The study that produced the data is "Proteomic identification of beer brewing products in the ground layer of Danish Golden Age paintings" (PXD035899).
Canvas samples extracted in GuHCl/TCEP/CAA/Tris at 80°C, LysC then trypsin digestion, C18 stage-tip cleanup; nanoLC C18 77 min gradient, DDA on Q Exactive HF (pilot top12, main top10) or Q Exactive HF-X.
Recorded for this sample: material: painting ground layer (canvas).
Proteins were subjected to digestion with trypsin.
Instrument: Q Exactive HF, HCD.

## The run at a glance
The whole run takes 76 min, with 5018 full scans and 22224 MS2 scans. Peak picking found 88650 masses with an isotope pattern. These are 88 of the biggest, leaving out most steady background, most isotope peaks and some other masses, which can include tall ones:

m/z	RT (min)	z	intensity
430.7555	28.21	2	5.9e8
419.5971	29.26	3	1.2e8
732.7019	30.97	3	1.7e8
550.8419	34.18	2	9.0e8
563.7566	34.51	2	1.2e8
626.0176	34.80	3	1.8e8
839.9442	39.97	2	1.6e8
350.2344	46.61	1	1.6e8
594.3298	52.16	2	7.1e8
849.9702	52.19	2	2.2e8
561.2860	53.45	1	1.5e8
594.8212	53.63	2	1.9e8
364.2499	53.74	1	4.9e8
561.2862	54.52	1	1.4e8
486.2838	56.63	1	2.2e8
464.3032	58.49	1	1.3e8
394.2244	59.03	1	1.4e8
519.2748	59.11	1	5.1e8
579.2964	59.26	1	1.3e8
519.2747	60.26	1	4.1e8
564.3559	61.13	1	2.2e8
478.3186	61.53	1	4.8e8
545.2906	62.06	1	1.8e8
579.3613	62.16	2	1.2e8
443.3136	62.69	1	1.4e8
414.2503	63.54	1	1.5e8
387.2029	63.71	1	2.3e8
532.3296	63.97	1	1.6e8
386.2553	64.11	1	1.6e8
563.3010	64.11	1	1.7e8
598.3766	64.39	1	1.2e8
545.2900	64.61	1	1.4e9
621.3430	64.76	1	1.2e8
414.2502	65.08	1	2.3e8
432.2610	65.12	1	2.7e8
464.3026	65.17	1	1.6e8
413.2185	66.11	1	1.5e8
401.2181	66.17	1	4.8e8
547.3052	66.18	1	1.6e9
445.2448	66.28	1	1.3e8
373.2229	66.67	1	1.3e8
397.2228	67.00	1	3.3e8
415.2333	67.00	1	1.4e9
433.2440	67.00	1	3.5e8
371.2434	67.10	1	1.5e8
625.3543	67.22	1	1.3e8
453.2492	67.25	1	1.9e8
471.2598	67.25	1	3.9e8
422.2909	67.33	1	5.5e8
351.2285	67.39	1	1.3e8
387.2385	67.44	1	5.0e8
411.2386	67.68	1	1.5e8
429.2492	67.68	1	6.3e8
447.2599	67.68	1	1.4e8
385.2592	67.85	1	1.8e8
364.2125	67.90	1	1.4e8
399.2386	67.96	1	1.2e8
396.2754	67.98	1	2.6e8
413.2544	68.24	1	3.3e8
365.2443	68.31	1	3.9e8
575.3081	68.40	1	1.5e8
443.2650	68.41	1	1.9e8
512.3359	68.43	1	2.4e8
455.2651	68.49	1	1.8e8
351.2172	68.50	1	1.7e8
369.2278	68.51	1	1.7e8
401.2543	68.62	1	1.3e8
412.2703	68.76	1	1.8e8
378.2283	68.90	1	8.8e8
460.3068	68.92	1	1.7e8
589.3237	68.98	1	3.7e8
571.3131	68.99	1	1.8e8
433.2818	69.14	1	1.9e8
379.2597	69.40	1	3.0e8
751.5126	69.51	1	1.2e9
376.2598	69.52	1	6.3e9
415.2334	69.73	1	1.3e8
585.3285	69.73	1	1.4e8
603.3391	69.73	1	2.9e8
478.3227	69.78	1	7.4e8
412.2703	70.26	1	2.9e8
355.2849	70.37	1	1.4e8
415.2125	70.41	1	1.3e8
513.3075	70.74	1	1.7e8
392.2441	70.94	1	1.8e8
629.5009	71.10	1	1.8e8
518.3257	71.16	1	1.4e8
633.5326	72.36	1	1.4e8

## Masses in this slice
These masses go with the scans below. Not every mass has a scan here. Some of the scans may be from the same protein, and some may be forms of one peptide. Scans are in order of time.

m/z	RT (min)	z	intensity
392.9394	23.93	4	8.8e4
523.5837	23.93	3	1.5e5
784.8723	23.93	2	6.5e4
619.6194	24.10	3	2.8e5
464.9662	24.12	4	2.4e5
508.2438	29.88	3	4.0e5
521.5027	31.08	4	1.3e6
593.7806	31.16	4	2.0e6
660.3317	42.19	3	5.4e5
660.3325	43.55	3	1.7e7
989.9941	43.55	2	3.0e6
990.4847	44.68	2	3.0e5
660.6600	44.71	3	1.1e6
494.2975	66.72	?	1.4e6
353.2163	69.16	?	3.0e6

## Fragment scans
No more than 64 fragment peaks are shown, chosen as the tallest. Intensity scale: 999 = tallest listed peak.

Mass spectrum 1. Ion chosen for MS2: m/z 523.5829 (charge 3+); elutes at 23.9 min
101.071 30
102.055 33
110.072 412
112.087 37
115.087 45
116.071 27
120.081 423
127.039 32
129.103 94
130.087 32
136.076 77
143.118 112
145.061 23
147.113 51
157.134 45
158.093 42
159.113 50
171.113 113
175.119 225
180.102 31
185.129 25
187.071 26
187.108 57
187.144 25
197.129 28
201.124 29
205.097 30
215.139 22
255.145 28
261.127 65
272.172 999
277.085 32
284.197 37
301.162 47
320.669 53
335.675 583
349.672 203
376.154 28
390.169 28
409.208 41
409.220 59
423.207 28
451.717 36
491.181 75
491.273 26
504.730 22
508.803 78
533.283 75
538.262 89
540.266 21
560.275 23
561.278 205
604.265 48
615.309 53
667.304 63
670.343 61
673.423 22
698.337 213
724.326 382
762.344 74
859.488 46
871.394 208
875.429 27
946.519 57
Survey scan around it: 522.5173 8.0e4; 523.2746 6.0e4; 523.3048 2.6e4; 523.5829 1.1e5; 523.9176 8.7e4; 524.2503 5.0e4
Peptide: SGRPYHFGEESFR
Match probability: 0.99
Competing matches: none
Source protein: Cupin type-1 domain-containing protein (CFC21_073917, A0A9R1KVR1, Triticum aestivum)
Annotation: {"imm(E)": 102.055, "imm(H)": 110.072, "imm(R-NH3)": 112.087, "imm(F)": 120.081, "imm(Y)": 136.076, "b2": 145.061, "y1-NH3": 158.093, "y1": 175.119, "int GE": 187.071, "int FG": 205.097, "b3": 301.162, "b6 2+": 349.672, "y3": 409.220, "b7 2+": 423.207, "b8 2+": 451.717, "y8 2+": 504.730, "a5": 533.283, "y4": 538.262, "b5": 561.278, "y5": 667.304, "a6": 670.343, "b6": 698.337, "y6": 724.326, "y7": 871.394}

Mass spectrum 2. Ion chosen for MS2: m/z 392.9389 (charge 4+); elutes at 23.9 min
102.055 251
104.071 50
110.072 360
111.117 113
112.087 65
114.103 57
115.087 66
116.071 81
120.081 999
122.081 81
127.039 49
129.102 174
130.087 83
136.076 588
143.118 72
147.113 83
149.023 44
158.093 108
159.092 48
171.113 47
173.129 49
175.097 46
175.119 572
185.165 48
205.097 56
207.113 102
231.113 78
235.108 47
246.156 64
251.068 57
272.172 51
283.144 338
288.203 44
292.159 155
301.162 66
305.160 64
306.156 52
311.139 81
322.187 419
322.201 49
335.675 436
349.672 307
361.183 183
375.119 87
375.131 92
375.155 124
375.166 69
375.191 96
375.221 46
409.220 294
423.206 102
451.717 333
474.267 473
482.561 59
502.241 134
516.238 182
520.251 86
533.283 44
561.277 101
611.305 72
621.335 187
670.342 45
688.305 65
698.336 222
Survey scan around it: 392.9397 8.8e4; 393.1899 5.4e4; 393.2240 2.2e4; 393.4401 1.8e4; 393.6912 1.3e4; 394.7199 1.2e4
Same neutral mass as scan 1, in a different charge state and at about the same time. Shared peaks include scan 1's b3, b5, b6, b6 2+, b7 2+, b8 2+, y1 and y3.
Peptide: SGRPYHFGEESFR
Match probability: 0.99
Competing matches: none
Source protein: Cupin type-1 domain-containing protein (CFC21_073917, A0A9R1KVR1, Triticum aestivum)
Annotation: {"imm(E)": 102.055, "imm(H)": 110.072, "imm(R-NH3)": 112.087, "imm(F)": 120.081, "imm(Y)": 136.076, "y1-NH3": 158.093, "y1": 175.119, "int FG": 205.097, "int SF-CO": 207.113, "int SF": 235.108, "b3": 301.162, "y2-NH3": 305.160, "y2": 322.187, "b6 2+": 349.672, "y3": 409.220, "b7 2+": 423.206, "b8 2+": 451.717, "b9 2+": 516.238, "y4-H2O": 520.251, "a5": 533.283, "b5": 561.277, "a6": 670.342, "b6": 698.336}

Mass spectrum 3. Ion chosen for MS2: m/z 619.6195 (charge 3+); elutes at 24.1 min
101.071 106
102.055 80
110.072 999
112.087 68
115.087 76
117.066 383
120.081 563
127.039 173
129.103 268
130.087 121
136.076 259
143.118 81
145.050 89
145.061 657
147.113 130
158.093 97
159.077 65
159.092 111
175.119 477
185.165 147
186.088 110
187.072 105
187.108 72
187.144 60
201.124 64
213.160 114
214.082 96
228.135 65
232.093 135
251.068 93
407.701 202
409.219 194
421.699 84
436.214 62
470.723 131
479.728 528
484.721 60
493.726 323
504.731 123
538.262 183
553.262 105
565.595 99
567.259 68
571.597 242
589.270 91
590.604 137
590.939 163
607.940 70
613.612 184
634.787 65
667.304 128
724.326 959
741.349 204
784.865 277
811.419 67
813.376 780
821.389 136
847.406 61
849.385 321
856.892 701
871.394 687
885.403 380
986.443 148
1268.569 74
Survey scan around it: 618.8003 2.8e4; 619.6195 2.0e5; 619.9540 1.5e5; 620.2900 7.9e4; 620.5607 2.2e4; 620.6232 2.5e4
Compared with scan 1, this peptide measures about 288.11 Da heavier. Recurring here: scan 1's b2, y1, y3, y4, y5, y6, y7 and y8 2+. Moved by the same mass, divided by the ion's charge: scan 1's b3 to 589.270 (b7 here), b5 to 849.385 (b9 here), b6 to 986.443 (b10 here), b6 2+ to 493.726 (b10 2+ here), b7 2+ to 567.259 (b11 2+ here).
Peptide: SGSGSGRPYHFGEESFR
Match probability: 0.99
Competing matches: none
Source protein: Cupin type-1 domain-containing protein (CFC21_073917, A0A9R1KVR1, Triticum aestivum)
Annotation: {"imm(E)": 102.055, "imm(H)": 110.072, "imm(R-NH3)": 112.087, "a2": 117.066, "imm(F)": 120.081, "imm(Y)": 136.076, "b2": 145.061, "y1-NH3": 158.093, "int GE-CO": 159.077, "y1": 175.119, "int GE": 187.072, "b3-H2O": 214.082, "b3": 232.093, "y3": 409.219, "b10-H2O 2+": 484.721, "b10 2+": 493.726, "y8 2+": 504.731, "y4": 538.262, "b11 2+": 567.259, "y15 3+": 571.597, "b7": 589.270, "y16 3+": 590.604, "y16 3+ M+1": 590.939, "precursor-H2O 3+": 613.612, "y10 2+": 634.787, "y5": 667.304, "y6": 724.326, "y12 2+": 741.349, "y13 2+": 784.865, "y14 2+": 813.376, "a9": 821.389, "b9": 849.385, "y15 2+": 856.892, "y7": 871.394, "y16 2+": 885.403, "b10": 986.443, "y10": 1268.569}

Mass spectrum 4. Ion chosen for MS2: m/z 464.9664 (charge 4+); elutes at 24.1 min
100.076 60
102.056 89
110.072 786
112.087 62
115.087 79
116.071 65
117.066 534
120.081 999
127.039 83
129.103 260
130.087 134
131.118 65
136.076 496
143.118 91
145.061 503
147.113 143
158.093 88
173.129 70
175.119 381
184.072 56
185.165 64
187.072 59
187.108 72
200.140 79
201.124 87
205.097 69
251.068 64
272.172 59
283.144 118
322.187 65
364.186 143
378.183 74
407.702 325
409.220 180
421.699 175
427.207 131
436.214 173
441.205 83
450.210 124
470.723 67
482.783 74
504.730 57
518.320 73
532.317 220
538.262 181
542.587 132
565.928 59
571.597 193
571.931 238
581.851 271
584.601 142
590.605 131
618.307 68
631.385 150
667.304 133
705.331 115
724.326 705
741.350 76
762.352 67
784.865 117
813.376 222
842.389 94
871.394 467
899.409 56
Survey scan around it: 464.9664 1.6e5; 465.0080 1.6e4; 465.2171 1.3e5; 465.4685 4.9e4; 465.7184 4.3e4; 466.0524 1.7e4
The same neutral mass as scan 3, in a different charge state and at about the same time. Shared peaks include scan 3's y6, y7, y8 2+, y12 2+, y13 2+, y14 2+, y15 3+ and y16 3+.
Peptide: SGSGSGRPYHFGEESFR
Match probability: 0.99
Competing matches: none
Source protein: Cupin type-1 domain-containing protein (CFC21_073917, A0A9R1KVR1, Triticum aestivum)
Annotation: {"imm(E)": 102.056, "imm(H)": 110.072, "imm(R-NH3)": 112.087, "a2": 117.066, "imm(F)": 120.081, "imm(Y)": 136.076, "b2": 145.061, "y1-NH3": 158.093, "y1": 175.119, "int GE": 187.072, "int FG": 205.097, "y2": 322.187, "y3": 409.220, "y8 2+": 504.730, "y4": 538.262, "y14 3+": 542.587, "y15 3+": 571.597, "y15 3+ M+1": 571.931, "y16 3+": 590.605, "y5": 667.304, "y6": 724.326, "y12 2+": 741.350, "y13 2+": 784.865, "y14 2+": 813.376, "y7": 871.394}

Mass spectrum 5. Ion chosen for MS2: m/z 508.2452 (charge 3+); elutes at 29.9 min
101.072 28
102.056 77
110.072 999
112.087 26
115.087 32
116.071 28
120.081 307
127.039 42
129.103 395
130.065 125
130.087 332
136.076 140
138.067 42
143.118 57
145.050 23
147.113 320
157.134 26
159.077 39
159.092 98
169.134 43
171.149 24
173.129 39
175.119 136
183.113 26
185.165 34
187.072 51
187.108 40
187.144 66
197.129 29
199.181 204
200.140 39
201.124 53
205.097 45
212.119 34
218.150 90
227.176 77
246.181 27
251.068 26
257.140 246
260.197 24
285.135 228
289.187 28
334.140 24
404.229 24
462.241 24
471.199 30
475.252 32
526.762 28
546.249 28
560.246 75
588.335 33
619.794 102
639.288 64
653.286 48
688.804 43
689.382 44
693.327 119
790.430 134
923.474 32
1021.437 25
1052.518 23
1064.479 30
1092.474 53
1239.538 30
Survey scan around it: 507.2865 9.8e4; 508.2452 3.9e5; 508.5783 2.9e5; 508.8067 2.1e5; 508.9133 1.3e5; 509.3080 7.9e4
Peptide: HFGEESFREWAK
Match probability: 0.99
Competing matches: none
Source protein: Cupin type-1 domain-containing protein (CFC21_073917, A0A9R1KVR1, Triticum aestivum)
Annotation: {"imm(E)": 102.056, "imm(H)": 110.072, "imm(R-NH3)": 112.087, "imm(F)": 120.081, "y1-H2O": 129.103, "y1-NH3": 130.087, "y1": 147.113, "int GE-CO": 159.077, "imm(W)": 159.092, "int GE": 187.072, "y2-H2O": 200.140, "y2-NH3": 201.124, "int FG": 205.097, "y2": 218.150, "a2": 257.140, "b2": 285.135, "int FGE": 334.140, "y3": 404.229, "y7 2+": 462.241, "b4": 471.199, "y8 2+": 526.762, "b9 2+": 560.246, "y10 2+": 619.794, "b10 2+": 653.286, "b11 2+": 688.804, "y11 2+": 693.327, "y7": 923.474, "y8": 1052.518}

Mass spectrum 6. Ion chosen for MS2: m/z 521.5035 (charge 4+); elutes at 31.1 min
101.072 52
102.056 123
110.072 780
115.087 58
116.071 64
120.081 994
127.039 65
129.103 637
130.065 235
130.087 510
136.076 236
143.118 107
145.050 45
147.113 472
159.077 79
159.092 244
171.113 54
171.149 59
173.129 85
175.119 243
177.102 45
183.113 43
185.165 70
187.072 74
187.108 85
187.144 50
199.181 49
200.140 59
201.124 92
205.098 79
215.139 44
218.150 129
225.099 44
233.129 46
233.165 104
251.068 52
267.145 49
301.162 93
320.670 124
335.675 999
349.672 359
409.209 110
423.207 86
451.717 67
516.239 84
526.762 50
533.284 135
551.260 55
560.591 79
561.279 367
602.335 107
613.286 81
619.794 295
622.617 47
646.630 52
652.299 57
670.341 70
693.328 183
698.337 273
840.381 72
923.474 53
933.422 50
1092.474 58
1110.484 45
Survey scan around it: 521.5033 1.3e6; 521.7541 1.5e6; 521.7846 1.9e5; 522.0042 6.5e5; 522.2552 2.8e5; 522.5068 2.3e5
Relative to scan 1, this peptide measures about 514.26 Da heavier. Recurring here: scan 1's b3, b5, b6, b6 2+, b7 2+ and b8 2+. Shifted by that mass: scan 1's y3 to 923.474 (y7 here).
Peptide: SGRPYHFGEESFREWAK
Match probability: 0.99
Competing matches: none
Source protein: Cupin type-1 domain-containing protein (CFC21_073917, A0A9R1KVR1, Triticum aestivum)
Annotation: {"imm(E)": 102.056, "imm(H)": 110.072, "imm(F)": 120.081, "y1-H2O": 129.103, "y1-NH3": 130.087, "imm(Y)": 136.076, "y1": 147.113, "int GE-CO": 159.077, "imm(W)": 159.092, "int FG-CO": 177.102, "int GE": 187.072, "y2-H2O": 200.140, "y2-NH3": 201.124, "int FG": 205.098, "y2": 218.150, "b3": 301.162, "b6 2+": 349.672, "b7 2+": 423.207, "b8 2+": 451.717, "b9 2+": 516.239, "y8 2+": 526.762, "a5": 533.284, "b14 3+": 560.591, "b5": 561.279, "y10 2+": 619.794, "b15 3+": 622.617, "a6": 670.341, "y11 2+": 693.328, "b6": 698.337, "b14 2+": 840.381, "y7": 923.474, "b15 2+": 933.422}

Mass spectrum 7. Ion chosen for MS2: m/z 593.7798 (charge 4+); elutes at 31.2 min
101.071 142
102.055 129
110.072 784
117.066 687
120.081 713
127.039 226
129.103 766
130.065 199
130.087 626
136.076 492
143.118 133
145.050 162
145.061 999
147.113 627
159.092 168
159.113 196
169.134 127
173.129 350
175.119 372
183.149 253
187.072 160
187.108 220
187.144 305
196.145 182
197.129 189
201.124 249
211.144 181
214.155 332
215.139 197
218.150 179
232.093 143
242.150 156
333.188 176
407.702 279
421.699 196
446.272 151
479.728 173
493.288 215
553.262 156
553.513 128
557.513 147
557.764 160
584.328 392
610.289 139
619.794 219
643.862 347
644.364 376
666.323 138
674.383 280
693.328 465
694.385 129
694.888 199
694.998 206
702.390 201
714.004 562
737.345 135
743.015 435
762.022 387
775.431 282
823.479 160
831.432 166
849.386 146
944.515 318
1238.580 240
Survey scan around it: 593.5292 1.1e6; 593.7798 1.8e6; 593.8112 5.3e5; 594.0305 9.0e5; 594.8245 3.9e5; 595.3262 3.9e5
Peptide: SGSGSGRPYHFGEESFREWAK as its M+1 isotope
Match probability: 0.90
Competing matches: none
Source protein: Cupin type-1 domain-containing protein (CFC21_073917, A0A9R1KVR1, Triticum aestivum)
Annotation: {"imm(E)": 102.055, "imm(H)": 110.072, "a2": 117.066, "imm(F)": 120.081, "y1-H2O": 129.103, "y1-NH3": 130.087, "imm(Y)": 136.076, "b2": 145.061, "y1": 147.113, "imm(W)": 159.092, "int GE": 187.072, "y2-NH3": 201.124, "y2": 218.150, "b3": 232.093, "y19 4+": 557.513, "y19 4+ M+1": 557.764, "y10 2+": 619.794, "y11 2+": 693.328, "y17 3+": 694.998, "y18 3+": 714.004, "y19 3+": 743.015, "y20 3+": 762.022, "b9": 849.386, "y10": 1238.580}

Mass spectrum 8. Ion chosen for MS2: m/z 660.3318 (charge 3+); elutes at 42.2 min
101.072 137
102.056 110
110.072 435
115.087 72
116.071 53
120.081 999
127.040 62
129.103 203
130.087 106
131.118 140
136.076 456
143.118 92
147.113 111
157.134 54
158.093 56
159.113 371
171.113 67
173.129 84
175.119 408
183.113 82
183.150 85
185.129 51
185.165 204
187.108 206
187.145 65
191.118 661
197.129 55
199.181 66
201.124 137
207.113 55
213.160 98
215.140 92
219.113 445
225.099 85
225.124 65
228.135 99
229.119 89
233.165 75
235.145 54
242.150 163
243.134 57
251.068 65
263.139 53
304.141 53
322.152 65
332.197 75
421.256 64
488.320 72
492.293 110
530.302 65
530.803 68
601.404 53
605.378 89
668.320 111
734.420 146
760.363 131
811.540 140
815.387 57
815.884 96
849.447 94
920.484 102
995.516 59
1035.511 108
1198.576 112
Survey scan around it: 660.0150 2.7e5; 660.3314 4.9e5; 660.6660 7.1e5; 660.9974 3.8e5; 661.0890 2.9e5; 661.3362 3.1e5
Peptide: AFLQPSHYDADEIAFVR
Match probability: 0.99
Competing matches: none
Source protein: Cupin type-1 domain-containing protein (CFC21_073917, A0A9R1KVR1, Triticum aestivum)
Annotation: {"imm(Q)": 101.072, "imm(E)": 102.056, "imm(H)": 110.072, "imm(F)": 120.081, "imm(Y)": 136.076, "int IA-CO": 157.134, "y1-NH3": 158.093, "y1": 175.119, "int IA": 185.129, "a2": 191.118, "int EI-CO": 215.140, "b2": 219.113, "int SH": 225.099, "int EI-H2O": 225.124, "int LQ": 242.150, "int EI": 243.134, "int PSH-H2O": 304.141, "int PSH": 322.152, "b3": 332.197, "y3": 421.256, "y4": 492.293, "y5": 605.378, "y11 2+": 668.320, "y6": 734.420, "y13 2+": 760.363, "y14-H2O 2+": 815.387, "y14-NH3 2+": 815.884, "y7": 849.447, "y8": 920.484, "y9": 1035.511, "y10": 1198.576}

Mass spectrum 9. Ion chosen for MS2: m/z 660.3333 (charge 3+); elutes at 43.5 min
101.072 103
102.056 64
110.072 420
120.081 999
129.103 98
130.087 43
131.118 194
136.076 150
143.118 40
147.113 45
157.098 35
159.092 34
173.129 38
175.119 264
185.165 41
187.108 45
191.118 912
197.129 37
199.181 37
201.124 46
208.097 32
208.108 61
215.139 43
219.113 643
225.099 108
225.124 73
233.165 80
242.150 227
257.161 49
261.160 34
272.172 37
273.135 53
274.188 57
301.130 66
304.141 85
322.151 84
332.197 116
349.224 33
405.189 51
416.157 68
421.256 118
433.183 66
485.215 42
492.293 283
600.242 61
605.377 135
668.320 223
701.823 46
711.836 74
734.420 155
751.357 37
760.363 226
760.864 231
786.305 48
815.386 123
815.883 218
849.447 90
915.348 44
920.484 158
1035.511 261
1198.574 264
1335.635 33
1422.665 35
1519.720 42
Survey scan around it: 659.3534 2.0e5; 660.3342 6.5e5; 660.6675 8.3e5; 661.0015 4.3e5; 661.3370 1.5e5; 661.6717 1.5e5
The same precursor as scan 8. Shared peaks include that scan's y5, y6, y7, y8, y9, y10, y11 2+ and y13 2+.
Peptide: AFLQPSHYDADEIAFVR
Match probability: 0.99
Competing matches: none
Source protein: Cupin type-1 domain-containing protein (CFC21_073917, A0A9R1KVR1, Triticum aestivum)
Annotation: {"imm(Q)": 101.072, "imm(E)": 102.056, "imm(H)": 110.072, "imm(F)": 120.081, "imm(Y)": 136.076, "y1": 175.119, "a2": 191.118, "b2": 219.113, "int SH": 225.099, "int FL-CO": 233.165, "int LQ": 242.150, "y2-NH3": 257.161, "int FL": 261.160, "int HY-CO": 273.135, "y2": 274.188, "int HY": 301.130, "int PSH-H2O": 304.141, "int PSH": 322.151, "b3": 332.197, "int HYD": 416.157, "y3": 421.256, "int PSHY": 485.215, "y4": 492.293, "int PSHYD": 600.242, "y5": 605.377, "y11 2+": 668.320, "y12 2+": 711.836, "y6": 734.420, "y13-H2O 2+": 751.357, "y13 2+": 760.363, "y13 2+ M+1": 760.864, "y14-H2O 2+": 815.386, "y14-NH3 2+": 815.883, "y7": 849.447, "y8": 920.484, "y9": 1035.511, "y10": 1198.574, "y11": 1335.635, "y12": 1422.665, "y13": 1519.720}

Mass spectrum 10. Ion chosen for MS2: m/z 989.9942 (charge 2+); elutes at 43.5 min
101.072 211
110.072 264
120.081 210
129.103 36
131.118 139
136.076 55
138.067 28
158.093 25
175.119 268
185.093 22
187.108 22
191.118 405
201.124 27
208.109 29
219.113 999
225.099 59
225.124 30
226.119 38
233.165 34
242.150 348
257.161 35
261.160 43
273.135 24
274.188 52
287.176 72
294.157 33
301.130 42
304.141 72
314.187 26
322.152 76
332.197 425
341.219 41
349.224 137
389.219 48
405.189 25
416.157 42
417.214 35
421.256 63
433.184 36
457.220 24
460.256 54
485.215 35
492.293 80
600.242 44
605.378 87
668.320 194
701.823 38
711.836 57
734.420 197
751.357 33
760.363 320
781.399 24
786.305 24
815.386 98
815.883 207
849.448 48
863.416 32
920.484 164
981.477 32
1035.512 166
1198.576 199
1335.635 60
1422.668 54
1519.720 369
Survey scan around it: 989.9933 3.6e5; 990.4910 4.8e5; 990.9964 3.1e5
Same neutral mass as scan 8, at another charge. Shared peaks include scan 8's y5, y6, y7, y8, y9, y10, y11 2+ and y13 2+.
Peptide: AFLQPSHYDADEIAFVR
Match probability: 0.99
Competing matches: none
Source protein: Cupin type-1 domain-containing protein (CFC21_073917, A0A9R1KVR1, Triticum aestivum)
Annotation: {"imm(Q)": 101.072, "imm(H)": 110.072, "imm(F)": 120.081, "imm(Y)": 136.076, "y1-NH3": 158.093, "y1": 175.119, "int PS": 185.093, "a2": 191.118, "b2": 219.113, "int SH": 225.099, "int QP": 226.119, "int FL-CO": 233.165, "int LQ": 242.150, "y2-NH3": 257.161, "int FL": 261.160, "int HY-CO": 273.135, "y2": 274.188, "int HY": 301.130, "int PSH-H2O": 304.141, "b3-H2O": 314.187, "int PSH": 322.152, "b3": 332.197, "int FLQ": 389.219, "int HYD": 416.157, "y3": 421.256, "b4": 460.256, "int PSHY": 485.215, "y4": 492.293, "int PSHYD": 600.242, "y5": 605.378, "y11 2+": 668.320, "y12 2+": 711.836, "y6": 734.420, "y13-H2O 2+": 751.357, "y13 2+": 760.363, "b7": 781.399, "y14-H2O 2+": 815.386, "y14-NH3 2+": 815.883, "y7": 849.448, "y8": 920.484, "precursor-NH3 2+": 981.477, "y9": 1035.512, "y10": 1198.576, "y11": 1335.635, "y12": 1422.668, "y13": 1519.720}

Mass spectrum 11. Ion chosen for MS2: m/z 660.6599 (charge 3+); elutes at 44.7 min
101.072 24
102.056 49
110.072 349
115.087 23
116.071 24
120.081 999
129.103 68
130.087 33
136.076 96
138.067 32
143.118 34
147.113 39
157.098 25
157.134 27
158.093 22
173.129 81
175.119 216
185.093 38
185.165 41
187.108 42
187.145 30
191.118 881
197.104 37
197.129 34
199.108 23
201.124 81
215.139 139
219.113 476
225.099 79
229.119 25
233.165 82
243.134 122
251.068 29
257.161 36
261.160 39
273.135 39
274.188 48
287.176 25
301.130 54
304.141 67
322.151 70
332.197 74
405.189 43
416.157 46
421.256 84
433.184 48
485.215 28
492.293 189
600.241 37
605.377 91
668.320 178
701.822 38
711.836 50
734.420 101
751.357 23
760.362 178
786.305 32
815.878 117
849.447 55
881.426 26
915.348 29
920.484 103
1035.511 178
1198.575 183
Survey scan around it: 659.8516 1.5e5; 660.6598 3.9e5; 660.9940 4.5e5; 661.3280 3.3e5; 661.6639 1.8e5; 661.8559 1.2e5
Relative to scan 9, this peptide measures about 0.98 Da heavier. The peaks in common include that scan's y6, y7, y8, y9, y10, y11 2+, y12 2+ and y13 2+.
Peptide: AFLQ[+0.9840]PSHYDADEIAFVR
Match probability: 0.98
Competing matches: none
Source protein: Cupin type-1 domain-containing protein (CFC21_073917, A0A9R1KVR1, Triticum aestivum)
Annotation: {"imm(E)": 102.056, "imm(H)": 110.072, "imm(F)": 120.081, "imm(Y)": 136.076, "int PS-CO": 157.098, "y1-NH3": 158.093, "y1": 175.119, "int PS": 185.093, "a2": 191.118, "int SH-CO": 197.104, "int LQ[+0.9840]-CO": 215.139, "b2": 219.113, "int SH": 225.099, "int FL-CO": 233.165, "int LQ[+0.9840]": 243.134, "y2-NH3": 257.161, "int FL": 261.160, "int HY-CO": 273.135, "y2": 274.188, "int HY": 301.130, "int PSH-H2O": 304.141, "int PSH": 322.151, "b3": 332.197, "int HYD": 416.157, "y3": 421.256, "int PSHY": 485.215, "y4": 492.293, "int PSHYD": 600.241, "y5": 605.377, "y11 2+": 668.320, "y12 2+": 711.836, "y6": 734.420, "y13-H2O 2+": 751.357, "y13 2+": 760.362, "y14-H2O 2+": 815.878, "y7": 849.447, "y15 2+": 881.426, "y8": 920.484, "y9": 1035.511, "y10": 1198.575}

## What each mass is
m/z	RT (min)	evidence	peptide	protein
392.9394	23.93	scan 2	SGRPYHFGEESFR	Cupin type-1 domain-containing protein (A0A9R1KVR1)
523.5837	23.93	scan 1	SGRPYHFGEESFR	Cupin type-1 domain-containing protein (A0A9R1KVR1)
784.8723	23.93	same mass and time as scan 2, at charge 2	SGRPYHFGEESFR	Cupin type-1 domain-containing protein (A0A9R1KVR1)
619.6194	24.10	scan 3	SGSGSGRPYHFGEESFR	Cupin type-1 domain-containing protein (A0A9R1KVR1)
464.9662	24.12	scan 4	SGSGSGRPYHFGEESFR	Cupin type-1 domain-containing protein (A0A9R1KVR1)
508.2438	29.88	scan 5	HFGEESFREWAK	Cupin type-1 domain-containing protein (A0A9R1KVR1)
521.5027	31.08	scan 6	SGRPYHFGEESFREWAK	Cupin type-1 domain-containing protein (A0A9R1KVR1)
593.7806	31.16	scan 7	SGSGSGRPYHFGEESFREWAK as its M+1 isotope	Cupin type-1 domain-containing protein (A0A9R1KVR1)
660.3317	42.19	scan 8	AFLQPSHYDADEIAFVR	Cupin type-1 domain-containing protein (A0A9R1KVR1)
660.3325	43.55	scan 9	AFLQPSHYDADEIAFVR	Cupin type-1 domain-containing protein (A0A9R1KVR1)
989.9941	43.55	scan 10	AFLQPSHYDADEIAFVR	Cupin type-1 domain-containing protein (A0A9R1KVR1)
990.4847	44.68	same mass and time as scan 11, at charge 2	AFLQ[+0.9840]PSHYDADEIAFVR	Cupin type-1 domain-containing protein (A0A9R1KVR1)
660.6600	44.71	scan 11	AFLQ[+0.9840]PSHYDADEIAFVR	Cupin type-1 domain-containing protein (A0A9R1KVR1)
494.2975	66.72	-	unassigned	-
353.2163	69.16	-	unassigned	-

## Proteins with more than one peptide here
- Scans 1, 2, 3, 4, 5, 6, 7, 8, 9, 10 and 11: 6 peptides of Cupin type-1 domain-containing protein (CFC21_073917, A0A9R1KVR1, Triticum aestivum). These scans cover residues 50-70 and 105-121 of its 505 residues.